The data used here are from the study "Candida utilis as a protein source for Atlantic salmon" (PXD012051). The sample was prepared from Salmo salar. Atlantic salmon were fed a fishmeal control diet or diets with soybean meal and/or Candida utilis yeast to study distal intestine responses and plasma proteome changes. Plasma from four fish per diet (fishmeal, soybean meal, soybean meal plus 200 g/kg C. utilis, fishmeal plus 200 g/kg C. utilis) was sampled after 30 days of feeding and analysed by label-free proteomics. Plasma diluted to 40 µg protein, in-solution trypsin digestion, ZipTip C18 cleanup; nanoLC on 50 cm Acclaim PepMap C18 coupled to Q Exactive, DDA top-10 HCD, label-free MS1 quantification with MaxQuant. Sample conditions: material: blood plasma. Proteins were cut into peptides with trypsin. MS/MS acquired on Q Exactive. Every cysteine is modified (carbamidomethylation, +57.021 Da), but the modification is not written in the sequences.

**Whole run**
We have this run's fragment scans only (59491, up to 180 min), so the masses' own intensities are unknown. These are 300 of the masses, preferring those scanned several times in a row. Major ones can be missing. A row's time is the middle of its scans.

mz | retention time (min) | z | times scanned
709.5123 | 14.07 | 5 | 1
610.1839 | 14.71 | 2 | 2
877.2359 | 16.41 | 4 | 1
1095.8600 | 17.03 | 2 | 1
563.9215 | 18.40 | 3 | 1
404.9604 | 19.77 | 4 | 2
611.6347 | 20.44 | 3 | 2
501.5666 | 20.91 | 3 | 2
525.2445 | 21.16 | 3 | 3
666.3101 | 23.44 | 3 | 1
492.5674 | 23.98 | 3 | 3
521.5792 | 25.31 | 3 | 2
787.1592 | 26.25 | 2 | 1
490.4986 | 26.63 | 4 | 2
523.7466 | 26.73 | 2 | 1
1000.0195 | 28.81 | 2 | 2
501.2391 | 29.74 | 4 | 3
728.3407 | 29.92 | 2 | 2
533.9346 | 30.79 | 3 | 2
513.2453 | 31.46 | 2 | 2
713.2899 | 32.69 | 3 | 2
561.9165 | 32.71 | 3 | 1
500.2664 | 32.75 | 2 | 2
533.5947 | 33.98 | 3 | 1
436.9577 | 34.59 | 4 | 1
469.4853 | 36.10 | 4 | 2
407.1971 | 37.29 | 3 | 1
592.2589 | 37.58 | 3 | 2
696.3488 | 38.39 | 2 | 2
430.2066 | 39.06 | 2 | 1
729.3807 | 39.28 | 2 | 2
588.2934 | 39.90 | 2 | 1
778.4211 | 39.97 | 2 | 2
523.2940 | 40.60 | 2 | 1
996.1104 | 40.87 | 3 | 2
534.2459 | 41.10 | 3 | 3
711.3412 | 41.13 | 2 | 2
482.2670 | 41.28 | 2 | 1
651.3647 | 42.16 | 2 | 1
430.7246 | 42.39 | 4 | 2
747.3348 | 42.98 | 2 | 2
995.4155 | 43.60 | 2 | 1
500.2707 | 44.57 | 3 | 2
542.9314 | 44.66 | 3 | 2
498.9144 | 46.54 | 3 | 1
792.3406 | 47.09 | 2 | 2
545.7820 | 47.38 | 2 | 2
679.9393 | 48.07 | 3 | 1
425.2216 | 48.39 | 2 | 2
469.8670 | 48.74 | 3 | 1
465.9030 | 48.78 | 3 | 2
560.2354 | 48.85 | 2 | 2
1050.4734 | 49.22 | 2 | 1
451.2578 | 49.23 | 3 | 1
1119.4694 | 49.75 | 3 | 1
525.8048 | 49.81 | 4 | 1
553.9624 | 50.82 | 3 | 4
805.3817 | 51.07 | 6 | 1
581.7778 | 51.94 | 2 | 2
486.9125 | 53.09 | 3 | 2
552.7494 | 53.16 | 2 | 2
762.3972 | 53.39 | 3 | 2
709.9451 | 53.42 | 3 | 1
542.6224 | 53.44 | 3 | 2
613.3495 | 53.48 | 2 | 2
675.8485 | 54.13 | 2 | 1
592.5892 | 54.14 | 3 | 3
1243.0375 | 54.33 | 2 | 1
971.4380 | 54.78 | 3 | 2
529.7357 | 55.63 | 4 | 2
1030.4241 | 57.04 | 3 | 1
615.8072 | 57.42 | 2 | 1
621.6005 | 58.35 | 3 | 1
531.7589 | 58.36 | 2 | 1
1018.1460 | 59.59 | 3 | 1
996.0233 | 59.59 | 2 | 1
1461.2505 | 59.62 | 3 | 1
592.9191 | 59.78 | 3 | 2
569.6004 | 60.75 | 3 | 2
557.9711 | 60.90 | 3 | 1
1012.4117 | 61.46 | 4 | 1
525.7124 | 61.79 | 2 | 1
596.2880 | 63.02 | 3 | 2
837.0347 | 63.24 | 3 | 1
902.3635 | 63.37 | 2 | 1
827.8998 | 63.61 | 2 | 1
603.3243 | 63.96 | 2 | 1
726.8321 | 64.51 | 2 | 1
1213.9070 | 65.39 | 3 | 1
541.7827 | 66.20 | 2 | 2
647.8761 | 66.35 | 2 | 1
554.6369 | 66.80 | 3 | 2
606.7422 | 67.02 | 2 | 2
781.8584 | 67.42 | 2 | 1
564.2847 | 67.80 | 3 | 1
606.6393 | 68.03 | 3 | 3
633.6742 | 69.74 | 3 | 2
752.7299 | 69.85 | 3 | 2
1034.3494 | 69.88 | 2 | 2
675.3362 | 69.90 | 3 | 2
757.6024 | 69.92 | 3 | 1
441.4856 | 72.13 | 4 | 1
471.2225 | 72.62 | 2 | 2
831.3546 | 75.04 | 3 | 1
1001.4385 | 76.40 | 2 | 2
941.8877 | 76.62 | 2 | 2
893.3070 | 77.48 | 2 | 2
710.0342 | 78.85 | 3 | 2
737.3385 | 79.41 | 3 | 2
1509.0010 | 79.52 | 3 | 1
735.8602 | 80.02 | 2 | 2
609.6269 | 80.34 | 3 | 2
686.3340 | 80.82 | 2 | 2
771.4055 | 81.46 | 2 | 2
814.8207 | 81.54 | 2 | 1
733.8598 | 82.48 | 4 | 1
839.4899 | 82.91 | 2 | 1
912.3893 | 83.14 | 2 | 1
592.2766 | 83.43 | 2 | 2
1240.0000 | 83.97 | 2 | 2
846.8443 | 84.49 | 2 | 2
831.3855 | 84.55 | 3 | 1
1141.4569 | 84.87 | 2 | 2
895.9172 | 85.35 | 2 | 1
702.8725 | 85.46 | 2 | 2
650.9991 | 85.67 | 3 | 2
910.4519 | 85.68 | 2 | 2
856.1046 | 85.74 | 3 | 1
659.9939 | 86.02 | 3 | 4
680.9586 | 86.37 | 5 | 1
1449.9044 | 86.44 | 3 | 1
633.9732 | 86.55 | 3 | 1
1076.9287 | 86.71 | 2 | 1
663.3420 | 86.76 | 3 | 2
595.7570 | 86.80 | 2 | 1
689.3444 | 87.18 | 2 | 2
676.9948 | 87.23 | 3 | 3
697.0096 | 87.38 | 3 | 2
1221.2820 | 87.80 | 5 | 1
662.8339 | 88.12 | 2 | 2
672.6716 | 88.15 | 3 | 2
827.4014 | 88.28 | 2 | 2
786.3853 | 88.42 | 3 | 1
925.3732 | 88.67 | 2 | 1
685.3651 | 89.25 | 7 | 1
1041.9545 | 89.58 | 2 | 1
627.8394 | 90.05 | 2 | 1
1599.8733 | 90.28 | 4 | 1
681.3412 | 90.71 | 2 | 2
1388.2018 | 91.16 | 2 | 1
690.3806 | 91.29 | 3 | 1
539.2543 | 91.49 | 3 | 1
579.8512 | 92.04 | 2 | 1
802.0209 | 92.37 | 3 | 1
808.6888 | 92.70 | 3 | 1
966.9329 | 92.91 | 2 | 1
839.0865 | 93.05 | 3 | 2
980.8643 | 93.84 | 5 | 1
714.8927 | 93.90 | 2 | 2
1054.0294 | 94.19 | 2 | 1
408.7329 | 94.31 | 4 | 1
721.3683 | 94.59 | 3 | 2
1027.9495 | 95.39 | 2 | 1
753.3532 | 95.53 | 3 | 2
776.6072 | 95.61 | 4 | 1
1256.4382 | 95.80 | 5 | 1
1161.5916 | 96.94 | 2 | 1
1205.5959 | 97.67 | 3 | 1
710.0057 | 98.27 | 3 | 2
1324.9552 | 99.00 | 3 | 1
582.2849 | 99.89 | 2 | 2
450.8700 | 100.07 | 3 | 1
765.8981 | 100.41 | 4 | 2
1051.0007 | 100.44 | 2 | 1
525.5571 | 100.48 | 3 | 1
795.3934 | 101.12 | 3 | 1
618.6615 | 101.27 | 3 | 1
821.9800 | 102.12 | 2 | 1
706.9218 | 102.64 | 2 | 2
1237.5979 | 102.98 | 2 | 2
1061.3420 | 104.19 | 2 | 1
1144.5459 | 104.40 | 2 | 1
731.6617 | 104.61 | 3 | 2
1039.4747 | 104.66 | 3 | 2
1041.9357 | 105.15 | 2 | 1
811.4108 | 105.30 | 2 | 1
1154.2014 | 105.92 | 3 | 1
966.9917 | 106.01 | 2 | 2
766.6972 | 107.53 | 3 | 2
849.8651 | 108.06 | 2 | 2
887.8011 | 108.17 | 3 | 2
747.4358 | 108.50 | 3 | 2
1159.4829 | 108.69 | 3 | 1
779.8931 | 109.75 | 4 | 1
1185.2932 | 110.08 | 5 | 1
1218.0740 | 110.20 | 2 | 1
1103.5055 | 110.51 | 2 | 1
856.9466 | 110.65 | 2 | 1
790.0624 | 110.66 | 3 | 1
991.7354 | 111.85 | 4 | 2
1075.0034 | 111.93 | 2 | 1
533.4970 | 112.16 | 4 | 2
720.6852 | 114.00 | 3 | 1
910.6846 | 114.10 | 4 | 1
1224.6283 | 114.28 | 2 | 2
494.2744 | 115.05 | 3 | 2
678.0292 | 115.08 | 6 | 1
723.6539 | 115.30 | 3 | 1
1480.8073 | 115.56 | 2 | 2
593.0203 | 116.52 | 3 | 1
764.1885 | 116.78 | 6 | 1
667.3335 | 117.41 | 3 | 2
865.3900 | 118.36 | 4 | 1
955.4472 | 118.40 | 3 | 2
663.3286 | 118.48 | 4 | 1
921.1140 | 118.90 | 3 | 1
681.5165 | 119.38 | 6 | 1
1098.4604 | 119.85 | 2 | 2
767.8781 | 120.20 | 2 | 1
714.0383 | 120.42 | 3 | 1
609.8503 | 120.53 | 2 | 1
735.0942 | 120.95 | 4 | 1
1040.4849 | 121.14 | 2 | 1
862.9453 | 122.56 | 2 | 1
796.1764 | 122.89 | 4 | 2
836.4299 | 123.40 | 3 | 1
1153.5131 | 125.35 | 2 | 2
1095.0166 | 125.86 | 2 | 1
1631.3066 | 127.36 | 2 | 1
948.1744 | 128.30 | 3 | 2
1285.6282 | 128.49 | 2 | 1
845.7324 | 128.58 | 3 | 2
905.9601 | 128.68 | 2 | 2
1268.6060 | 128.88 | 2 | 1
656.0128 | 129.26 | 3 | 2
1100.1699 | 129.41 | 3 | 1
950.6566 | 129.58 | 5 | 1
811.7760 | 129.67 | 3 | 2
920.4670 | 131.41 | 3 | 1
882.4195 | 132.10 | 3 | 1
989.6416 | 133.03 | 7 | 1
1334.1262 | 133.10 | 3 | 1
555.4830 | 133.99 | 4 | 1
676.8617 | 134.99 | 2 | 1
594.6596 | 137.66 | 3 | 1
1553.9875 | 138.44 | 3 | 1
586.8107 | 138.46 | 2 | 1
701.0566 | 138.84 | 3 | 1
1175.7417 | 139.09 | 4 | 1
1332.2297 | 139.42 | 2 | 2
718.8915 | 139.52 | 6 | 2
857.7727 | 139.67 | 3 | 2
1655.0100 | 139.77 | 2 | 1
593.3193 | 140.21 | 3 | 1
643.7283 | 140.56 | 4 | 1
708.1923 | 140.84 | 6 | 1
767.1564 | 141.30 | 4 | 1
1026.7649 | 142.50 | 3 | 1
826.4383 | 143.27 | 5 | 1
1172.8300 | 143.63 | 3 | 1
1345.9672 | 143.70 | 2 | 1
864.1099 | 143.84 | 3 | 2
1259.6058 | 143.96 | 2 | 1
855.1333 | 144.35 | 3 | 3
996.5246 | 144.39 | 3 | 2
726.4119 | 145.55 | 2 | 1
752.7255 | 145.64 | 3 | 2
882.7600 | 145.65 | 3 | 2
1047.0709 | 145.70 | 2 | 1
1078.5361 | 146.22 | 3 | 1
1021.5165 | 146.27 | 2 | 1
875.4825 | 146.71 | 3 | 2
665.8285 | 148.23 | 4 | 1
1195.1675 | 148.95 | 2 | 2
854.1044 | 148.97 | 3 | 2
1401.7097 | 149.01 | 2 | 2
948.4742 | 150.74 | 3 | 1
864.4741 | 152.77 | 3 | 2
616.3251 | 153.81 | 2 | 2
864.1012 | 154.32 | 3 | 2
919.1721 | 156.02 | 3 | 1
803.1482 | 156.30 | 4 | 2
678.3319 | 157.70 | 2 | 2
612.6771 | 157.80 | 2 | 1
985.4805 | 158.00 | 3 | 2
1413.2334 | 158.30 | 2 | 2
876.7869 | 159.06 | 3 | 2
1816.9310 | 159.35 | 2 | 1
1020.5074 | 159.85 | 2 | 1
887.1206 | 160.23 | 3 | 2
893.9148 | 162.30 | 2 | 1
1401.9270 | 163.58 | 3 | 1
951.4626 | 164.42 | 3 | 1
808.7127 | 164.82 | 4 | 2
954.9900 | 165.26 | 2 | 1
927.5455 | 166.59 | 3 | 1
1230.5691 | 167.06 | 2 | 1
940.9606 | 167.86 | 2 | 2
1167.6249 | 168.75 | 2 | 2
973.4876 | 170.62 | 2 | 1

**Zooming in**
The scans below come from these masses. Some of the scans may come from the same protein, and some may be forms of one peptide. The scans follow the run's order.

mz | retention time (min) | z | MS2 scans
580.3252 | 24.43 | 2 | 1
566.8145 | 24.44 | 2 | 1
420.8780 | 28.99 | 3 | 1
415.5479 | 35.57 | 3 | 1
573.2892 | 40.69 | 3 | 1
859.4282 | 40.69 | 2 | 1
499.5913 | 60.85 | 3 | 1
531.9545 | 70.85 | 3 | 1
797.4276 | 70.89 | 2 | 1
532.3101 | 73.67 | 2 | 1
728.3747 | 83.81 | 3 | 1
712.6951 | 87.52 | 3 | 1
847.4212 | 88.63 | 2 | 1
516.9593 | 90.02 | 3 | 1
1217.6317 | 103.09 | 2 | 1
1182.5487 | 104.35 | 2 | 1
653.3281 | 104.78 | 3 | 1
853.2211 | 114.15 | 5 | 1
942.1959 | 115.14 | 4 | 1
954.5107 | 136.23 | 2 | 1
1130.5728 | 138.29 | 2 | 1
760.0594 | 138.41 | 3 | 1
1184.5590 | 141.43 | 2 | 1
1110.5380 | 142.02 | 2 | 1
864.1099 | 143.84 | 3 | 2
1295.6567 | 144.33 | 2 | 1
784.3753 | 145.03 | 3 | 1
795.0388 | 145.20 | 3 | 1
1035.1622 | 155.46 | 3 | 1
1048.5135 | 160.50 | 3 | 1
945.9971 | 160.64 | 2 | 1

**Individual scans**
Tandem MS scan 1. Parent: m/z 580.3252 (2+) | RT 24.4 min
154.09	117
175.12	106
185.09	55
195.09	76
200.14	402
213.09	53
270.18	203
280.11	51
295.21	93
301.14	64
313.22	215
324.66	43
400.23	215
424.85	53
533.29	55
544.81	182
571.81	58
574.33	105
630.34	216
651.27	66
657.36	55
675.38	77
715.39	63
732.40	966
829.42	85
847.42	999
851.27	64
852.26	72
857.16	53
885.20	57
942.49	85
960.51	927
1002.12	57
Top candidate: AKIDGTATLNR
Match probability: 99%
Alternatives: none
Protein: Apolipoprotein B-100 (LOC106571178, A0A1S3M854)
Assigned peaks: y1 = 175.12, y5 = 574.33, y6 = 675.38, y7 = 732.40, y8 = 847.42, y9 = 960.51, y10^2 = 544.81, b2 = 200.14, b3 = 313.22, b7 = 657.36, y8-H2O = 829.42, y9-H2O = 942.49, b3-H2O = 295.21, precursor-NH3^2 = 571.81

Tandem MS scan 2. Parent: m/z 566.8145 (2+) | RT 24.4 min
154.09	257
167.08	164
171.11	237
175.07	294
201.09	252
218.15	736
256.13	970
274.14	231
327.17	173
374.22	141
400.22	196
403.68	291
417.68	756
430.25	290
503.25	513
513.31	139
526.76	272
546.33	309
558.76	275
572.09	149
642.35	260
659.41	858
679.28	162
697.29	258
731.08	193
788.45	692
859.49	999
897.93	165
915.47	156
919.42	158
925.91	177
Top candidate: SSVAELKAEAK
Match probability: 99%
Alternatives: none
Protein: Apolipoprotein B-100 (LOC106571178, A0A1S3M854)
Assigned peaks: y2 = 218.15, y5 = 546.33, y6 = 659.41, y7 = 788.45, y8 = 859.49, y8^2 = 430.25, b2 = 175.07, b3 = 274.14, y4-H2O = 400.22, b3-H2O = 256.13, b4-H2O = 327.17, int VA = 171.11, int AE = 201.09

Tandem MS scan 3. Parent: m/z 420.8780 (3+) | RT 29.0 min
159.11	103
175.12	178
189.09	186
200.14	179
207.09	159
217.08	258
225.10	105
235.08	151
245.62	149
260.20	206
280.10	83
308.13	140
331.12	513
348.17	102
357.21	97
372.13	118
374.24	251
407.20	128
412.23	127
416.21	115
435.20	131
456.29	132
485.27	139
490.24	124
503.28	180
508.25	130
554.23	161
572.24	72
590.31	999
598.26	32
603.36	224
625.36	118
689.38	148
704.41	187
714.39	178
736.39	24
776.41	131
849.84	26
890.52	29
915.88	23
Top candidate: M(+15.99)SHLSVSENIK
Match probability: 99%
Alternatives: none
Protein: Apolipoprotein B-100 (LOC106571178, A0A1S3M854)
Assigned peaks: y2 = 260.20, y3 = 374.24, y4 = 503.28, y5 = 590.31, y6 = 689.38, y7 = 776.41, b3 = 372.13, y3-NH3 = 357.21, y4-H2O = 485.27, b3-CH4SO = 308.13, b5-CH4SO = 508.25, b5-H2O = 554.23, b8-H2O^2 = 435.20, int SE-CO = 189.09, int SH-H2O = 207.09, int SE = 217.08, int SH = 225.10, int SEN = 331.12

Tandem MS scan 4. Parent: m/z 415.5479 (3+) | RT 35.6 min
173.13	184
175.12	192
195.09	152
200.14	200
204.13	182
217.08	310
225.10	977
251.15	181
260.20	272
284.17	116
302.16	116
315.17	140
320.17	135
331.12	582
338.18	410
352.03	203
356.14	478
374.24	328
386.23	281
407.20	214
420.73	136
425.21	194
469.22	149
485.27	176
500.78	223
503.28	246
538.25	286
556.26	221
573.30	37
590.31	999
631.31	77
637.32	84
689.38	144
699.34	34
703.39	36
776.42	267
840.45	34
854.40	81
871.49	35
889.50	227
Relative to scan 3, this peptide measures about 15.99 Da lighter. Recurring here: scan 3's y2, y3, y4, y5, y6 and y7. Moved by the same mass: scan 3's b3 to 356.14.
Top candidate: MSHLSVSENIK
Match probability: 99%
Alternatives: none
Protein: Apolipoprotein B-100 (LOC106571178, A0A1S3M854)
Assigned peaks: y2 = 260.20, y3 = 374.24, y4 = 503.28, y5 = 590.31, y6 = 689.38, y7 = 776.42, y8 = 889.50, b3 = 356.14, b4 = 469.22, b5 = 556.26, y4-H2O = 485.27, y8-H2O = 871.49, b5-H2O = 538.25, int SE = 217.08, int SH = 225.10, int HL = 251.15, int SHL-H2O = 320.17, int SEN = 331.12, int SHL = 338.18, int SHLS = 425.21

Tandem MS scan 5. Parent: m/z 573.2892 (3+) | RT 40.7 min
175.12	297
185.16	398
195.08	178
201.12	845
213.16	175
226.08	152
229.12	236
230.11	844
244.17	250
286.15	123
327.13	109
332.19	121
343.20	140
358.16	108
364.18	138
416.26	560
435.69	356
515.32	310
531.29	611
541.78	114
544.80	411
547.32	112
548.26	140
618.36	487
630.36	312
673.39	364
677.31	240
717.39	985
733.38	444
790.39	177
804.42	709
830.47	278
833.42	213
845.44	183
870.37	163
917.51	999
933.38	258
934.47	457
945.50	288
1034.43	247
Top candidate: ENTYKHDISVDIQR
Match probability: 99%
Alternatives: none
Protein: Apolipoprotein B-100 (LOC106571178, A0A1S3M854)
Assigned peaks: y1 = 175.12, y3 = 416.26, y4 = 531.29, y5 = 630.36, y6 = 717.39, y7 = 830.47, y8 = 945.50, y9^2 = 541.78, y2-NH3 = 286.15, b2-H2O = 226.08, b3-H2O = 327.13, b7-H2O = 870.37, b7-H2O^2 = 435.69
Probably co-isolated: LVTCSAPTGIK/2 at m/z 573.81, with b2 = 213.16, y5 = 515.32, y7 = 673.39, y8 = 833.42, y9 = 934.47

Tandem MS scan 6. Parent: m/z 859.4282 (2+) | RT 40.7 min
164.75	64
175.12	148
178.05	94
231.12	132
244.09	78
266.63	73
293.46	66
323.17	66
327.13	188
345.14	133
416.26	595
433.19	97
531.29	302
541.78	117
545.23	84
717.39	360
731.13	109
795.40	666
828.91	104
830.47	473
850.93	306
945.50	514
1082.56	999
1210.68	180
The same neutral mass as scan 5, in a different charge state and at about the same time. The peaks in common include scan 5's y1, y3, y4, y6, y7, y8 and y9^2.
Top candidate: ENTYKHDISVDIQR
Match probability: 99%
Alternatives: none
Protein: Apolipoprotein B-100 (LOC106571178, A0A1S3M854)
Assigned peaks: y1 = 175.12, y3 = 416.26, y4 = 531.29, y6 = 717.39, y7 = 830.47, y8 = 945.50, y9 = 1082.56, y9^2 = 541.78, b2 = 244.09, b3 = 345.14, b3-H2O = 327.13, precursor-NH3^2 = 850.93

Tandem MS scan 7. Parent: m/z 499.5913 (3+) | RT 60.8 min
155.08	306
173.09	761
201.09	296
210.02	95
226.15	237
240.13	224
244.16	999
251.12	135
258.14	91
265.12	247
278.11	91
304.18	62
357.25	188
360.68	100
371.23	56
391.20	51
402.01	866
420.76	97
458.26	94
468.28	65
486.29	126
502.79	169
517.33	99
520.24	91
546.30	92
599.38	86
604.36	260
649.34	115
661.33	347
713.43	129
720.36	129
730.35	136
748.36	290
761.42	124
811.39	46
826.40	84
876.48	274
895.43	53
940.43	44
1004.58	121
Top candidate: AEYEKYNIELPK
Match probability: 99%
Alternatives: none
Protein: Apolipoprotein B-100 (LOC106571178, A0A1S3M854)
Assigned peaks: y2 = 244.16, y3 = 357.25, y4 = 486.29, y5 = 599.38, y6 = 713.43, y7 = 876.48, y8 = 1004.58, y8^2 = 502.79, b2 = 201.09, y2-H2O = 226.15, y4-H2O = 468.28, a2 = 173.09, int EK-H2O = 240.13, int EK = 258.14, int YN = 278.11, int YNI = 391.20, int YNIE = 520.24

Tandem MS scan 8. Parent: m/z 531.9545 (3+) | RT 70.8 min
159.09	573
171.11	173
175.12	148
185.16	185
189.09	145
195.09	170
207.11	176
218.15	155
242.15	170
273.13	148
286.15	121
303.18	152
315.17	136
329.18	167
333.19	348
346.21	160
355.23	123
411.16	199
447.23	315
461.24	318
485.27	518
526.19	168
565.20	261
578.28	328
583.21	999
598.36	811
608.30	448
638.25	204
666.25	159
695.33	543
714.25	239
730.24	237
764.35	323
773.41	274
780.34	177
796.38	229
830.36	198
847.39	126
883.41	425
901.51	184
Top candidate: DKAVAILSTSFDQAK
Match probability: 99%
Alternatives: none
Protein: Apolipoprotein B-100 (LOC106571178, A0A1S3M854)
Assigned peaks: y2 = 218.15, y3 = 346.21, y4 = 461.24, y5 = 608.30, y6 = 695.33, y7 = 796.38, y8 = 883.41, b3 = 315.17, b5 = 485.27, b6 = 598.36, y3-NH3 = 329.18, int AVA = 242.15, int AVAI = 355.23

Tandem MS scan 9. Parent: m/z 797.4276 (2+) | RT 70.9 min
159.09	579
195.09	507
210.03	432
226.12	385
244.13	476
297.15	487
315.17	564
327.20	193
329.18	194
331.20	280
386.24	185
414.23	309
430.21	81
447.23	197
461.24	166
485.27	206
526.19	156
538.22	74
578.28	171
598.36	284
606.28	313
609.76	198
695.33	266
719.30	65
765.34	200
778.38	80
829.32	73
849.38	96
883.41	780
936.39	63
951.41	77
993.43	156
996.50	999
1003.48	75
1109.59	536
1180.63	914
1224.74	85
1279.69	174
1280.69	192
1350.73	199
The same neutral mass as scan 8, in a different charge state and at about the same time. Shared peaks include that scan's b3, b5, b6, y4, y6 and y8.
Top candidate: DKAVAILSTSFDQAK
Match probability: 99%
Alternatives: none
Protein: Apolipoprotein B-100 (LOC106571178, A0A1S3M854)
Assigned peaks: y4 = 461.24, y6 = 695.33, y8 = 883.41, y9 = 996.50, y10 = 1109.59, y11 = 1180.63, y12 = 1279.69, y13 = 1350.73, b2 = 244.13, b3 = 315.17, b4 = 414.23, b5 = 485.27, b6 = 598.36, y3-NH3 = 329.18, y7-H2O = 778.38, b2-H2O = 226.12, b3-H2O = 297.15, a4 = 386.24, y12 M+1 = 1280.69
Probably co-isolated: HGTDDGM(+15.99)VWMNWK/2 at m/z 796.83, with b2 = 195.09, y3 = 447.23, b5 = 526.19, y4 = 578.28, b8 = 829.32

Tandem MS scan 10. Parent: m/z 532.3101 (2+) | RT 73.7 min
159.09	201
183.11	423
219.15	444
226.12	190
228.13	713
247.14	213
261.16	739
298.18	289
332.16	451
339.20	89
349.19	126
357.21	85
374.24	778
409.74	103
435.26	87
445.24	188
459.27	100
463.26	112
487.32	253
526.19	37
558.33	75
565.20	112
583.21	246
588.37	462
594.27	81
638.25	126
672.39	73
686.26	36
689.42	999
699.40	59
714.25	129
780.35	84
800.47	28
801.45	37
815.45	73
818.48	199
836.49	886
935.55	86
Top candidate: GAVFTTILNK
Match probability: 99%
Alternatives: none
Protein: Apolipoprotein B-100 (LOC106571178, A0A1S3M854)
Assigned peaks: y2 = 261.16, y3 = 374.24, y4 = 487.32, y5 = 588.37, y6 = 689.42, y7 = 836.49, y8 = 935.55, b3 = 228.13, y3-NH3 = 357.21, y6-NH3 = 672.39, y7-H2O = 818.48, y7-H2O^2 = 409.74, y8-H2O^2 = 459.27, int VF-CO = 219.15, int VF = 247.14, int FTTI = 463.26

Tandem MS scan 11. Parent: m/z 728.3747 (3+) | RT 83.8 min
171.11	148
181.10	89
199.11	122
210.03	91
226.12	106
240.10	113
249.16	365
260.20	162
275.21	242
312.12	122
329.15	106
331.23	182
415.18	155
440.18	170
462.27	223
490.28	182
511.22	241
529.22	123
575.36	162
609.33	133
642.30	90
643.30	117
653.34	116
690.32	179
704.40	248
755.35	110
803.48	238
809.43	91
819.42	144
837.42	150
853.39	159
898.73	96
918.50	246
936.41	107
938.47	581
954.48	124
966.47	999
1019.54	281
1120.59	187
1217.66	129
Top candidate: LYGRYPSEPTTDVEIMALK
Match probability: 99%
Alternatives: none
Protein: Apolipoprotein B-100 (LOC106571178, A0A1S3M854)
Assigned peaks: y2 = 260.20, y3 = 331.23, y4 = 462.27, y5 = 575.36, y6 = 704.40, y7 = 803.48, y8 = 918.50, y9 = 1019.54, y10 = 1120.59, y11^2 = 609.33, b4 = 490.28, b5 = 653.34, b7 = 837.42, b8 = 966.47, b7-H2O = 819.42, a2 = 249.16, a8 = 938.47, int PT-CO = 171.11, int PT-H2O = 181.10, int PT = 199.11, int SEPT = 415.18

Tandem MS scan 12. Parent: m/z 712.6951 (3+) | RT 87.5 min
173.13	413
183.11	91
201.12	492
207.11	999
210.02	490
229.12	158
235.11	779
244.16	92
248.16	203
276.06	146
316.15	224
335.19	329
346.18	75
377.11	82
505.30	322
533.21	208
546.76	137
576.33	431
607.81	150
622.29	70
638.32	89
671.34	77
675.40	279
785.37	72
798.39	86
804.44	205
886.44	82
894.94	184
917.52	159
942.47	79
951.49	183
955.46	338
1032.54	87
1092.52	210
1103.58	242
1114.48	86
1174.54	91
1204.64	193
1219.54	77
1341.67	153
Top candidate: YALSQMTHTADLEVAGLSTK
Match probability: 99%
Alternatives: none
Protein: Apolipoprotein B-100 (LOC106571178, A0A1S3M854)
Assigned peaks: y2 = 248.16, y3 = 335.19, y5 = 505.30, y6 = 576.33, y7 = 675.40, y8 = 804.44, y9 = 917.52, y10 = 1032.54, y11 = 1103.58, y12 = 1204.64, y13^2 = 671.34, y17^2 = 894.94, y18^2 = 951.49, b2 = 235.11, b11 = 1219.54, y18-H2O^2 = 942.47, a2 = 207.11, int LS-CO = 173.13, int LS-H2O = 183.11, int LS = 201.12, int DL = 229.12

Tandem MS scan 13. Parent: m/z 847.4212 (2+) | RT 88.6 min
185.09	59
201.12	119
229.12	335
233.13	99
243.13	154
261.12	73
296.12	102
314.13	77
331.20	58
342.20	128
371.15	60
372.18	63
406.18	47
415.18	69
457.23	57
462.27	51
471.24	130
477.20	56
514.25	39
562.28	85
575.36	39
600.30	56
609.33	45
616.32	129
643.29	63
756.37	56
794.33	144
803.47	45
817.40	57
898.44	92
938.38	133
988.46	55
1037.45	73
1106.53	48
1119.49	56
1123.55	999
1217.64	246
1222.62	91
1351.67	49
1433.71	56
Relative to scan 11, the neutral mass is about 489.27 Da lighter. Shared peaks include scan 11's y4, y5, y7 and y11^2. Shifted by that mass: that scan's b8 to 477.20 (b4 here).
Top candidate: YPSEPTTDVEIMALK
Match probability: 90%
Alternatives: none
Protein: Apolipoprotein B-100 (LOC106571178, A0A1S3M854)
Assigned peaks: y4 = 462.27, y5 = 575.36, y7 = 803.47, y11 = 1217.64, y11^2 = 609.33, y13 = 1433.71, b2 = 261.12, b4 = 477.20, b10 = 1119.49, a2 = 233.13
Probably co-isolated: VEIEVPQSCSYILR/2 at m/z 846.93, with b2 = 229.12, b3 = 342.20, b4 = 471.24, y7 = 898.44, y9 = 1123.55, y10 = 1222.62, y11 = 1351.67

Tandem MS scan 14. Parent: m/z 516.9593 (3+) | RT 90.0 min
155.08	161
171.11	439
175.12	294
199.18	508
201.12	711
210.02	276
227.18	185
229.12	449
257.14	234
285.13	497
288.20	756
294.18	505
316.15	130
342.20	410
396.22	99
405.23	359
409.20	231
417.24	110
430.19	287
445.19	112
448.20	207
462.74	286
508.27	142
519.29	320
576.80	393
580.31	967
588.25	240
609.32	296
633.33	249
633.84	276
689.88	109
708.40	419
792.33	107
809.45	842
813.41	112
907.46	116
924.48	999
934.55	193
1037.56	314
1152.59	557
Top candidate: GLLLDIDTKYEIR
Match probability: 99%
Alternatives: none
Protein: Apolipoprotein B-100 (LOC106571178, A0A1S3M854)
Assigned peaks: y1 = 175.12, y2 = 288.20, y3 = 417.24, y4 = 580.31, y5 = 708.40, y6 = 809.45, y6^2 = 405.23, y7 = 924.48, y7^2 = 462.74, y8 = 1037.56, y9 = 1152.59, y9^2 = 576.80, y10^2 = 633.33, y11^2 = 689.88, b2 = 171.11, y6-H2O^2 = 396.22, y7-NH3 = 907.46, int LL-CO = 199.18, int LD-CO = 201.12, int LL = 227.18, int LD = 229.12, int LLD = 342.20, int DIDT = 445.19, y10^2 M+1 = 633.84
Probably co-isolated: HFYASEGFTVDFK/3 at m/z 516.58, with b2 = 285.13, y2 = 294.18, y3 = 409.20, b3 = 448.20, y4 = 508.27, y5 = 609.32, b7 = 792.33, y7 = 813.41

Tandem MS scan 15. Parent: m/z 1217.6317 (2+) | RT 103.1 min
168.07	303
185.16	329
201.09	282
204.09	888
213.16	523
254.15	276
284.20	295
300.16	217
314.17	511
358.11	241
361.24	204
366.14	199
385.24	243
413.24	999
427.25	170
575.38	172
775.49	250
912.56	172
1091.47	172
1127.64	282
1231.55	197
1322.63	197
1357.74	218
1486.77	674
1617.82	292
Top candidate: LVAELYQMETENTHSLTLTLK
Match probability: 99%
Alternatives: none
Protein: Apolipoprotein B-100 (LOC106571178, A0A1S3M854)
Assigned peaks: y3 = 361.24, y5 = 575.38, y7 = 775.49, y8 = 912.56, y10 = 1127.64, y12 = 1357.74, y13 = 1486.77, y14 = 1617.82, b2 = 213.16, b3 = 284.20, b4 = 413.24, a2 = 185.16, a4 = 385.24, int AE = 201.09, int VAE = 300.16, int AEL = 314.17

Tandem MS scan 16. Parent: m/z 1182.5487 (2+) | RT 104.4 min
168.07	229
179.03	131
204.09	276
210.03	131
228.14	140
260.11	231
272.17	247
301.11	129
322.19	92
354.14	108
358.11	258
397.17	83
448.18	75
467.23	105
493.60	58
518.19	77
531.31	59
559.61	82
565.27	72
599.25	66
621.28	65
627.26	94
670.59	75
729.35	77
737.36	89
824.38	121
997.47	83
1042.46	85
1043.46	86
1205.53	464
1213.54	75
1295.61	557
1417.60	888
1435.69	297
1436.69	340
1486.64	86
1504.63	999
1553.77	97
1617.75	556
Top candidate: LNGEFSVISPDYSMSTNAEFR
Match probability: 90%
Alternatives: none
Protein: Apolipoprotein B-100 (LOC106571178, A0A1S3M854)
Assigned peaks: y2 = 322.19, y6 = 737.36, y7 = 824.38, y9 = 1042.46, y10 = 1205.53, y12 = 1417.60, y13 = 1504.63, y14 = 1617.75, b2 = 228.14, y13-H2O = 1486.64, b4-NH3 = 397.17, b7-H2O = 729.35, int NGE = 301.11, int NGEF = 448.18

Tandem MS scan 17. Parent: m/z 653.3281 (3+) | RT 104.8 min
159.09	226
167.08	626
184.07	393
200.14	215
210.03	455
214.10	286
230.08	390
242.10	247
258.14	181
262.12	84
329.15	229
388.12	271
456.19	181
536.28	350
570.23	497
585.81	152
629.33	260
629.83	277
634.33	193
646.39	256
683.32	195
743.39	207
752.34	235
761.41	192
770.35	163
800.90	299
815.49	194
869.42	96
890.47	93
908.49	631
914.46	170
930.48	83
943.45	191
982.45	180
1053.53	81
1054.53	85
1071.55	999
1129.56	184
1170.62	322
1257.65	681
Top candidate: QMVDNISVYFDRLTEK
Match probability: 90%
Alternatives: none
Protein: Apolipoprotein B-100 (LOC106571178, A0A1S3M854)
Assigned peaks: y5 = 646.39, y6 = 761.41, y7 = 908.49, y8 = 1071.55, y8^2 = 536.28, y9 = 1170.62, y9^2 = 585.81, y10 = 1257.65, y10^2 = 629.33, y2-H2O = 258.14, y7-H2O = 890.47, y8-H2O = 1053.53, b2-H2O = 242.10, b4-H2O = 456.19, b5-H2O = 570.23, b6-H2O = 683.32, b7-H2O = 770.35, b8-H2O = 869.42, int DN = 230.08, int VDN = 329.15, y10^2 M+1 = 629.83, y8-H2O M+1 = 1054.53

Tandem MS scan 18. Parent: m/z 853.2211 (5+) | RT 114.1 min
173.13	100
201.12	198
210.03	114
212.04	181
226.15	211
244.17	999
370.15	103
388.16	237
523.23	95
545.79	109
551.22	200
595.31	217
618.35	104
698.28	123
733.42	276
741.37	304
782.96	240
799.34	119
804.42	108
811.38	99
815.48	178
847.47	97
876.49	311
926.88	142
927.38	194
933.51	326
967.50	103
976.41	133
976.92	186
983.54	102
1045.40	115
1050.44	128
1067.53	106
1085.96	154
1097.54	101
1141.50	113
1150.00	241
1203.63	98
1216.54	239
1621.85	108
Top candidate: YSHYFTMDNGEQEIHVFAQVNGEVNLDALREPISIPK selected as M+1
Match probability: 40%
Alternatives: YSHYFTMDN(+0.98)GEQEIHVFAQVNGEVNLDALREPISIPK (prob. 35%); YSHYFTMDNGEQEIHVFAQVN(+0.98)GEVNLDALREPISIPK (prob. 15%); something unlisted (prob. 10%)
Deamidation and a 13C precursor both add about 1 Da.
Protein: Apolipoprotein B-100 (LOC106571178, A0A1S3M854)
Assigned peaks (first sequence): y2 = 244.17, y13^2 = 733.42, y14^2 = 782.96, y15^2 = 847.47, b3 = 388.16, b4 = 551.22, b5 = 698.28, b6 = 799.34, b8 = 1045.40, b15^2 = 926.88, b16^2 = 976.41, y2-H2O = 226.15, b3-H2O = 370.15, a4 = 523.23, b15^2 M+1 = 927.38, b16^2 M+1 = 976.92

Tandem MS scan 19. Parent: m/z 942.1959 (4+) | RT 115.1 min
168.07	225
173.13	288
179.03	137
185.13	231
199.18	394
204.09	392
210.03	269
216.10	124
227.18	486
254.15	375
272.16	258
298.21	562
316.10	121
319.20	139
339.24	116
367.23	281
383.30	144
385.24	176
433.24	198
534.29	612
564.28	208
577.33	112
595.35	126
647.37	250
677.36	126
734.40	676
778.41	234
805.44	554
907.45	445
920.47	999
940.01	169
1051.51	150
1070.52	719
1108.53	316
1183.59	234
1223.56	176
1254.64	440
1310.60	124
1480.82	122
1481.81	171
Top candidate: LASILNLEAMCVEGSHDSTISLNSDGMDASITNTAK
Match probability: 90%
Alternatives: none
Protein: Apolipoprotein B-100 (LOC106571178, A0A1S3M854)
Assigned peaks: y3 = 319.20, y4 = 433.24, y5 = 534.29, y6 = 647.37, y7 = 734.40, y8 = 805.44, y9 = 920.47, y10 = 1051.51, y11 = 1108.53, y12 = 1223.56, y13 = 1310.60, b2 = 185.13, b3 = 272.16, b4 = 385.24, b3-H2O = 254.15, b4-H2O = 367.23, b6-NH3 = 595.35, int IL-CO = 199.18, int TN = 216.10, int IL = 227.18

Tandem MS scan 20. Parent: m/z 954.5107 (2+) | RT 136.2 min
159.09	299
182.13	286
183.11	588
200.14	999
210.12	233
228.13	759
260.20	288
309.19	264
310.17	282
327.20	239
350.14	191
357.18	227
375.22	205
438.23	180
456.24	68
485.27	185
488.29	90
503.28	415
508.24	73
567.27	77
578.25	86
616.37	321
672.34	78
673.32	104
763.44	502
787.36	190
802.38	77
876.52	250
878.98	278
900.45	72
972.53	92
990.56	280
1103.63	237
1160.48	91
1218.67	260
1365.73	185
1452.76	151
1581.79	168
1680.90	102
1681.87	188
Top candidate: QVVESFDINLFIQDLK
Match probability: 99%
Alternatives: none
Protein: Apolipoprotein B-100 (LOC106571178, A0A1S3M854)
Assigned peaks: y2 = 260.20, y3 = 375.22, y4 = 503.28, y5 = 616.37, y6 = 763.44, y7 = 876.52, y8 = 990.56, y9 = 1103.63, y10 = 1218.67, y11 = 1365.73, y12 = 1452.76, y13 = 1581.79, y14 = 1680.90, b2 = 228.13, b3 = 327.20, b4 = 456.24, y4-H2O = 485.27, b2-H2O = 210.12, b3-H2O = 309.19, b3-NH3 = 310.17, b4-H2O = 438.23, b6-H2O = 672.34, b6-NH3 = 673.32, b7-H2O = 787.36, b8-H2O = 900.45, a2 = 200.14, int SFD = 350.14, int IQD = 357.18, int INLF = 488.29

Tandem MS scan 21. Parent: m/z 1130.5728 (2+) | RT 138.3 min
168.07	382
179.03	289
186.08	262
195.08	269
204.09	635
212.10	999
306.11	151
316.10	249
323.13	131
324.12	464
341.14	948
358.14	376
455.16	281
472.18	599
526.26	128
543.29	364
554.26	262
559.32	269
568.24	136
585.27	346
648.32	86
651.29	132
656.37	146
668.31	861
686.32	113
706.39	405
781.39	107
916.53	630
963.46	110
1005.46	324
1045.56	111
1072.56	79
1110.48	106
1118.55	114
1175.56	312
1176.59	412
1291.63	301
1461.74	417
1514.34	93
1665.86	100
Top candidate: NPEMITIGIDMEPIFNAINK
Match probability: 99%
Alternatives: none
Protein: Apolipoprotein B-100 (LOC106571178, A0A1S3M854)
Assigned peaks: y5 = 559.32, y6 = 706.39, y8 = 916.53, y9 = 1045.56, y11 = 1291.63, y13 = 1461.74, b2 = 212.10, b3 = 341.14, b4 = 472.18, b5 = 585.27, b6 = 686.32, b2-NH3 = 195.08, b3-H2O = 323.13, b3-NH3 = 324.12, b4-NH3 = 455.16, b5-NH3 = 568.24, b6-H2O = 668.31, b7-H2O = 781.39, int PEM = 358.14, int PIFNA = 543.29, int PIFNAI = 656.37

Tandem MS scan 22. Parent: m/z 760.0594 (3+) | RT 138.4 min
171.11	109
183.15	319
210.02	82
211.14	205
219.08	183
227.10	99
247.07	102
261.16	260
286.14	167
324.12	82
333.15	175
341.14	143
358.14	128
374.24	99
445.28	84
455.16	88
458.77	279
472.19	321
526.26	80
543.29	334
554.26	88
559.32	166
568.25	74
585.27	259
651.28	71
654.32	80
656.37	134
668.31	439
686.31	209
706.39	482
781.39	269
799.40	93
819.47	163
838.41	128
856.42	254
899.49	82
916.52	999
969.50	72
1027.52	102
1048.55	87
Top candidate: NPEMITIGIDM(+15.99)EPIFNAINK selected as M+2
Match probability: 90%
Alternatives: none
Protein: Apolipoprotein B-100 (LOC106571178, A0A1S3M854)
Assigned peaks: y2 = 261.16, y3 = 374.24, y4 = 445.28, y5 = 559.32, y6 = 706.39, y7 = 819.47, y8 = 916.52, y8^2 = 458.77, y11^2 = 654.32, b3 = 341.14, b4 = 472.19, b5 = 585.27, b6 = 686.31, b7 = 799.40, b8 = 856.42, b3-NH3 = 324.12, b4-NH3 = 455.16, b5-NH3 = 568.25, b6-H2O = 668.31, b7-H2O = 781.39, b8-H2O = 838.41, int IG = 171.11, int PI-CO = 183.15, int PI = 211.14, int PE = 227.10, int GID = 286.14, int FNA = 333.15, int PEM = 358.14, int PIFNA = 543.29, int PIFNAI = 656.37

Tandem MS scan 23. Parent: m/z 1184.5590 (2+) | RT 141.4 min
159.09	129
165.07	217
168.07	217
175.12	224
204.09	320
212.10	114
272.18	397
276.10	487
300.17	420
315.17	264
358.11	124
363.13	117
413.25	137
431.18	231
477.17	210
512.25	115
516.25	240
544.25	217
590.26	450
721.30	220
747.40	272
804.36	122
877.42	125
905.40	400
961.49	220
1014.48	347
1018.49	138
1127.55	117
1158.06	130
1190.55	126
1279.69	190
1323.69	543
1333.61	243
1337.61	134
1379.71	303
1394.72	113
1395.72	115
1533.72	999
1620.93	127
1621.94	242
Top candidate: M(+15.99)QSNIMIPVFGDLTYEFSMK selected as M+1
Match probability: 99%
Alternatives: none
Protein: Apolipoprotein B-100 (LOC106571178, A0A1S3M854)
Assigned peaks: y4 = 512.25, y6 = 804.36, y7 = 905.40, y8 = 1018.49, y10 = 1190.55, y11 = 1337.61, y13 = 1533.72, b2 = 276.10, b3 = 363.13, b4 = 477.17, b5 = 590.26, b6 = 721.30, b2-CH4SO = 212.10, int SNI = 315.17, int PVFGD = 516.25

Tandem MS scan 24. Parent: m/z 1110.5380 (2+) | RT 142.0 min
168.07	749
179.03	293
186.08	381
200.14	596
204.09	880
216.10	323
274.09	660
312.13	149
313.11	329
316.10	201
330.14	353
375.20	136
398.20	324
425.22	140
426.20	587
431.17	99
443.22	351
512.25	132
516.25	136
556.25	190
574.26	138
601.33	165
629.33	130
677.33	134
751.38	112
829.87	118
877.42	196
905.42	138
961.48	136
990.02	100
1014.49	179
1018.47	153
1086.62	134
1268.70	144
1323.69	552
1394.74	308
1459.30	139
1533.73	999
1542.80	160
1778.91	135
Top candidate: QSNIMIPVFGDLTYEFSMK
Match probability: 90%
Alternatives: none
Protein: Apolipoprotein B-100 (LOC106571178, A0A1S3M854)
Assigned peaks: y4 = 512.25, y7 = 905.42, y8 = 1018.47, y13 = 1533.73, b2 = 216.10, b3 = 330.14, b4 = 443.22, b5 = 574.26, b3-H2O = 312.13, b3-NH3 = 313.11, b4-H2O = 425.22, b4-NH3 = 426.20, b5-H2O = 556.25, int PVFGD = 516.25, int PVFGDL = 629.33

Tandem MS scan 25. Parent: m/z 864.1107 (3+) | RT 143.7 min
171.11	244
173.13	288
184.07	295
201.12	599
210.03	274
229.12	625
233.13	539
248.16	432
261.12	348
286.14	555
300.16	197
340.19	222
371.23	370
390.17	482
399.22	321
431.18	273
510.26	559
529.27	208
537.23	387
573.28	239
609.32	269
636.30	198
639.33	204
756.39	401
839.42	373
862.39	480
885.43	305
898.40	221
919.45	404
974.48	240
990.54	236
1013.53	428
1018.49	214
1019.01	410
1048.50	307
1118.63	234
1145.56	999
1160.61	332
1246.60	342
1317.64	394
Top candidate: VEGIISNSVNFIATPYEFVFDTK
Match probability: 99%
Alternatives: none
Protein: Apolipoprotein B-100 (LOC106571178, A0A1S3M854)
Assigned peaks: y2 = 248.16, y4 = 510.26, y5 = 609.32, y6 = 756.39, y7 = 885.43, y8 = 1048.50, y9 = 1145.56, y9^2 = 573.28, y10 = 1246.60, y11 = 1317.64, b2 = 229.12, b3 = 286.14, b4 = 399.22, b10 = 1013.53, a2 = 201.12, a4 = 371.23, int GI = 171.11, int PY-CO = 233.13, int PY = 261.12, int EGI = 300.16, int PYE = 390.17, int PYEF = 537.23, int PYEFV = 636.30

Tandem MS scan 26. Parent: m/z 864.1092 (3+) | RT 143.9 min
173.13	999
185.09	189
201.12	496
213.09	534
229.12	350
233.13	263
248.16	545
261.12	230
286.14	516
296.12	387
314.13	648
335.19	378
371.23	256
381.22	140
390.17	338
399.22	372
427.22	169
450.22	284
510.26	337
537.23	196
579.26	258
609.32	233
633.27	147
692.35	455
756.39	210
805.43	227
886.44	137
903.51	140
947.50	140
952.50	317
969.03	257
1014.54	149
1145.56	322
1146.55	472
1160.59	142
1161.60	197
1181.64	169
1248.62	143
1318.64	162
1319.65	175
The same precursor as scan 25 and at about the same time. Recurring here: that scan's b2, b3, b4, y2, y4, y5, y6 and y9.
Top candidate: VEGIISNSVNFIATPYEFVFDTK
Match probability: 90%
Alternatives: none
Protein: Apolipoprotein B-100 (LOC106571178, A0A1S3M854)
Assigned peaks: y2 = 248.16, y4 = 510.26, y5 = 609.32, y6 = 756.39, y9 = 1145.56, b2 = 229.12, b3 = 286.14, b4 = 399.22, b11 = 1160.59, b4-H2O = 381.22, a2 = 201.12, a4 = 371.23, int PYE = 390.17, int PYEF = 537.23, b11 M+1 = 1161.60

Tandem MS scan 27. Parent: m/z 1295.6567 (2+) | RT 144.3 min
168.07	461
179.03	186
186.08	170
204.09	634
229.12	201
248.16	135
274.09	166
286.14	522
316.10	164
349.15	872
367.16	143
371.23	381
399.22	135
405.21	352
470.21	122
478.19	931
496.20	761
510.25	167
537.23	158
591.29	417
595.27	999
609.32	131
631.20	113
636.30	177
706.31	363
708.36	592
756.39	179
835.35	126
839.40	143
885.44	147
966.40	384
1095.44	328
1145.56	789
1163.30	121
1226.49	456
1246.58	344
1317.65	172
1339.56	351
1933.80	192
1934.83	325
Same neutral mass as scan 26, at another charge and at about the same time. Shared peaks include that scan's b2, b3, b4, y2, y4, y5, y6 and y9.
Top candidate: VEGIISNSVNFIATPYEFVFDTK
Match probability: 99%
Alternatives: none
Protein: Apolipoprotein B-100 (LOC106571178, A0A1S3M854)
Assigned peaks: y2 = 248.16, y4 = 510.25, y5 = 609.32, y6 = 756.39, y7 = 885.44, y9 = 1145.56, y10 = 1246.58, y11 = 1317.65, b2 = 229.12, b3 = 286.14, b4 = 399.22, a4 = 371.23, int PYEF = 537.23, int PYEFV = 636.30

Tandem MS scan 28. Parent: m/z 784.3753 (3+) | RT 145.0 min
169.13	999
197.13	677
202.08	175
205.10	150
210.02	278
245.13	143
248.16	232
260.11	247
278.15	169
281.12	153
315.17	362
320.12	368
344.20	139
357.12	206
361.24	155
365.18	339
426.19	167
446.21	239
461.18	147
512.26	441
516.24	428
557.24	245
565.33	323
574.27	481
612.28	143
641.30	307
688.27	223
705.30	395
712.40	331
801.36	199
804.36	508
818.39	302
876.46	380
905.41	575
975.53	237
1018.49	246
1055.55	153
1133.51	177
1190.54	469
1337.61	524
Compared with scan 24, this peptide measures about 131.04 Da heavier. Recurring here: scan 24's y4, y7 and y8. Moved by the same mass: that scan's b3 to 461.18 (b4 here), b4 to 574.27 (b5 here), b5 to 705.30 (b6 here).
Top candidate: MQSNIMIPVFGDLTYEFSMK
Match probability: 99%
Alternatives: none
Protein: Apolipoprotein B-100 (LOC106571178, A0A1S3M854)
Assigned peaks: y2 = 278.15, y3 = 365.18, y4 = 512.26, y5 = 641.30, y6 = 804.36, y7 = 905.41, y8 = 1018.49, y9 = 1133.51, y10 = 1190.54, y11 = 1337.61, b2 = 260.11, b4 = 461.18, b5 = 574.27, b6 = 705.30, b7 = 818.39, b5-NH3 = 557.24, b6-NH3 = 688.27, b7-NH3 = 801.36, int PV-CO = 169.13, int PV = 197.13, int SN = 202.08, int FG = 205.10, int IM = 245.13, int SNI = 315.17, int FGD = 320.12, int PVF = 344.20, int SNIM = 446.21, int PVFGD = 516.24

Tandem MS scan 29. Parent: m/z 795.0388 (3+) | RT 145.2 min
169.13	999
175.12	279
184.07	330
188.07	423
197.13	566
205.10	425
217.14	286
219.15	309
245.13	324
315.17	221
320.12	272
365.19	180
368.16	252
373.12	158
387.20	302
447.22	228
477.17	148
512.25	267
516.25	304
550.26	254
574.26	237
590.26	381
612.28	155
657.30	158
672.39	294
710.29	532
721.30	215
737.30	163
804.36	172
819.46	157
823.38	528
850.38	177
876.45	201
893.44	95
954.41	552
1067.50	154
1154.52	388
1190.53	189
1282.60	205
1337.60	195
Relative to scan 28, this peptide measures about 31.99 Da heavier. Shared peaks include that scan's y3, y4, y6, y10 and y11. Shifted by that mass: scan 28's b6 to 737.30, b7 to 850.38.
Top candidate: M(+15.99)QSNIM(+15.99)IPVFGDLTYEFSMK
Match probability: 90%
Alternatives: none
Protein: Apolipoprotein B-100 (LOC106571178, A0A1S3M854)
Assigned peaks: y3 = 365.19, y4 = 512.25, y6 = 804.36, y10 = 1190.53, y11 = 1337.60, b4 = 477.17, b5 = 590.26, b6 = 737.30, b7 = 850.38

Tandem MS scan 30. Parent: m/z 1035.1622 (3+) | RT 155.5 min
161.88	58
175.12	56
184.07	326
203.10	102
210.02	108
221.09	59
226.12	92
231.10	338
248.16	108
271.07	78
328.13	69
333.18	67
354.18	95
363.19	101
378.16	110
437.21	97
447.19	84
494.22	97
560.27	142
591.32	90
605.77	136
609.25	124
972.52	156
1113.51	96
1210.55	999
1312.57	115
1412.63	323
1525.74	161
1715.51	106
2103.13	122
Top candidate: TEFSLWEDTGLSVLLTTPQQTFDMDTK
Match probability: 90%
Alternatives: none
Protein: Apolipoprotein B-100 (LOC106571178, A0A1S3M854)
Assigned peaks: y2 = 248.16, y3 = 363.19, y4 = 494.22, y5 = 609.25, y10 = 1210.55, y10^2 = 605.77, y12 = 1412.63, y13 = 1525.74, b2 = 231.10, b3 = 378.16, b4-H2O = 447.19, b5-H2O = 560.27, a2 = 203.10, int PQ = 226.12, int PQQ = 354.18

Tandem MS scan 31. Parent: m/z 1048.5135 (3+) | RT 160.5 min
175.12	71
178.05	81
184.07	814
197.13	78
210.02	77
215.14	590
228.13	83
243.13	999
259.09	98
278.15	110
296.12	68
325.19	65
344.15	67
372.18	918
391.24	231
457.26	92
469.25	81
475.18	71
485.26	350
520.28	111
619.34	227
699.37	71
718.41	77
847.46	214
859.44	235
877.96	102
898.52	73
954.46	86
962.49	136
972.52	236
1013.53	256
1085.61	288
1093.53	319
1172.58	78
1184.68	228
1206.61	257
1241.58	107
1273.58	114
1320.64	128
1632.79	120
Top candidate: IEEILSNYEVEKM(+15.99)VENIMDEVVEIMK selected as M+1
Match probability: 80%
Alternatives: IEEILSN(+0.98)YEVEKM(+15.99)VENIMDEVVEIMK (prob. 15%)
Deamidation and a 13C precursor both add about 1 Da.
Protein: Apolipoprotein B-100 (LOC106571178, A0A1S3M854)
Assigned peaks (first sequence): y2 = 278.15, y3 = 391.24, y4 = 520.28, y5 = 619.34, y6 = 718.41, y7 = 847.46, y9 = 1093.53, y10 = 1206.61, y11 = 1320.64, b2 = 243.13, b3 = 372.18, b4 = 485.26, b8 = 962.49, a2 = 215.14, a4 = 457.26, int NI = 228.13, int EE = 259.09, int DEV = 344.15, int MDEV = 475.18

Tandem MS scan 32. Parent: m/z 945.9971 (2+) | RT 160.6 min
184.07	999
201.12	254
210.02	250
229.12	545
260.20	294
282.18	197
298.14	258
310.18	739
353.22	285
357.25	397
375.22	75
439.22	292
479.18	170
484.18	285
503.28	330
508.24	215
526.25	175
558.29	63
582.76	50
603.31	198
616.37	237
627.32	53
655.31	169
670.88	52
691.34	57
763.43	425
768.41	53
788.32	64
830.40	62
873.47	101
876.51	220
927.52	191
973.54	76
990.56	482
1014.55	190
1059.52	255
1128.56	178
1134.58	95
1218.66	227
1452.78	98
Relative to scan 20, this peptide measures about 17.03 Da lighter. Shared peaks include that scan's y3, y4, y5, y6, y7, y8, y10 and y12. Moved by the same mass: scan 20's b3 to 310.18, b4 to 439.22.
Top candidate: (-17.03)-QVVESFDINLFIQDLK
Match probability: 99%
Alternatives: none
Protein: Apolipoprotein B-100 (LOC106571178, A0A1S3M854)
Assigned peaks: y2 = 260.20, y3 = 375.22, y4 = 503.28, y5 = 616.37, y6 = 763.43, y7 = 876.51, y8 = 990.56, y10 = 1218.66, y12 = 1452.78, b3 = 310.18, b4 = 439.22, b5 = 526.25, b10 = 1128.56, y8-NH3 = 973.54, b5-H2O = 508.24, b6-H2O = 655.31, a3 = 282.18, int VE-CO = 201.12, int VE = 229.12, int ESFD = 479.18

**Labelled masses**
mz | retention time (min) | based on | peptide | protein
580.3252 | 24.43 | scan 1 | AKIDGTATLNR | Apolipoprotein B-100 (A0A1S3M854)
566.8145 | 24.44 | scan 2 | SSVAELKAEAK | Apolipoprotein B-100 (A0A1S3M854)
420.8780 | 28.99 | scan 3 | M(+15.99)SHLSVSENIK | Apolipoprotein B-100 (A0A1S3M854)
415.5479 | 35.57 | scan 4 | MSHLSVSENIK | Apolipoprotein B-100 (A0A1S3M854)
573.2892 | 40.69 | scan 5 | ENTYKHDISVDIQR | Apolipoprotein B-100 (A0A1S3M854)
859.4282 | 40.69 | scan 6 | ENTYKHDISVDIQR | Apolipoprotein B-100 (A0A1S3M854)
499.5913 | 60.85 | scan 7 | AEYEKYNIELPK | Apolipoprotein B-100 (A0A1S3M854)
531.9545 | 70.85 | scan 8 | DKAVAILSTSFDQAK | Apolipoprotein B-100 (A0A1S3M854)
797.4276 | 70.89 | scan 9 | DKAVAILSTSFDQAK | Apolipoprotein B-100 (A0A1S3M854)
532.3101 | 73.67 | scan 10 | GAVFTTILNK | Apolipoprotein B-100 (A0A1S3M854)
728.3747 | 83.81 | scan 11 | LYGRYPSEPTTDVEIMALK | Apolipoprotein B-100 (A0A1S3M854)
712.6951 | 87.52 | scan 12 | YALSQMTHTADLEVAGLSTK | Apolipoprotein B-100 (A0A1S3M854)
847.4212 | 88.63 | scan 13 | YPSEPTTDVEIMALK | Apolipoprotein B-100 (A0A1S3M854)
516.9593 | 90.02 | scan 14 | GLLLDIDTKYEIR | Apolipoprotein B-100 (A0A1S3M854)
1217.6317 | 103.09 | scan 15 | LVAELYQMETENTHSLTLTLK | Apolipoprotein B-100 (A0A1S3M854)
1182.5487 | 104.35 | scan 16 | LNGEFSVISPDYSMSTNAEFR | Apolipoprotein B-100 (A0A1S3M854)
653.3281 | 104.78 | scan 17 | QMVDNISVYFDRLTEK | Apolipoprotein B-100 (A0A1S3M854)
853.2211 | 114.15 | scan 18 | YSHYFTMDNGEQEIHVFAQVNGEVNLDALREPISIPK selected as M+1 (uncertain) | Apolipoprotein B-100 (A0A1S3M854)
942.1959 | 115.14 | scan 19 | LASILNLEAMCVEGSHDSTISLNSDGMDASITNTAK | Apolipoprotein B-100 (A0A1S3M854)
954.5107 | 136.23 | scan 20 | QVVESFDINLFIQDLK | Apolipoprotein B-100 (A0A1S3M854)
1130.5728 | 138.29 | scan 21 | NPEMITIGIDMEPIFNAINK | Apolipoprotein B-100 (A0A1S3M854)
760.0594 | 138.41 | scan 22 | NPEMITIGIDM(+15.99)EPIFNAINK selected as M+2 | Apolipoprotein B-100 (A0A1S3M854)
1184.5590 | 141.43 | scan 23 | M(+15.99)QSNIMIPVFGDLTYEFSMK selected as M+1 | Apolipoprotein B-100 (A0A1S3M854)
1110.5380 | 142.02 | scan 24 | QSNIMIPVFGDLTYEFSMK | Apolipoprotein B-100 (A0A1S3M854)
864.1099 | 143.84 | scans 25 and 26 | VEGIISNSVNFIATPYEFVFDTK | Apolipoprotein B-100 (A0A1S3M854)
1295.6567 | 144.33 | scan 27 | VEGIISNSVNFIATPYEFVFDTK | Apolipoprotein B-100 (A0A1S3M854)
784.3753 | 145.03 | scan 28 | MQSNIMIPVFGDLTYEFSMK | Apolipoprotein B-100 (A0A1S3M854)
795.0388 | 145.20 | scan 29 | M(+15.99)QSNIM(+15.99)IPVFGDLTYEFSMK | Apolipoprotein B-100 (A0A1S3M854)
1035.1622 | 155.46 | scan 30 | TEFSLWEDTGLSVLLTTPQQTFDMDTK | Apolipoprotein B-100 (A0A1S3M854)
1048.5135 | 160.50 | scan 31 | IEEILSNYEVEKM(+15.99)VENIMDEVVEIMK selected as M+1 (uncertain) | Apolipoprotein B-100 (A0A1S3M854)
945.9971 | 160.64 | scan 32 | (-17.03)-QVVESFDINLFIQDLK | Apolipoprotein B-100 (A0A1S3M854)

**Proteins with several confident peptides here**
- Scans 1, 2, 3, 4, 5, 6, 7, 8, 9, 10, 11, 12, 13, 14, 15, 16, 17, 18, 19, 20, 21, 22, 23, 24, 25, 26, 27, 28, 29, 30, 31 and 32: 23 peptides of Apolipoprotein B-100 (LOC106571178, A0A1S3M854). These scans cover residues 1723-1743, 1758-1771, 1841-1860, 1993-2002, 2054-2066, 2078-2093, 2146-2171, 2216-2231, 2260-2280, 2321-2331, 2501-2511, 2531-2553, 2600-2636, 2645-2671, 2677-2696, 2710-2736, 2789-2808, 2843-2853, 2859-2894 and 2945-2963 of its 3313 residues.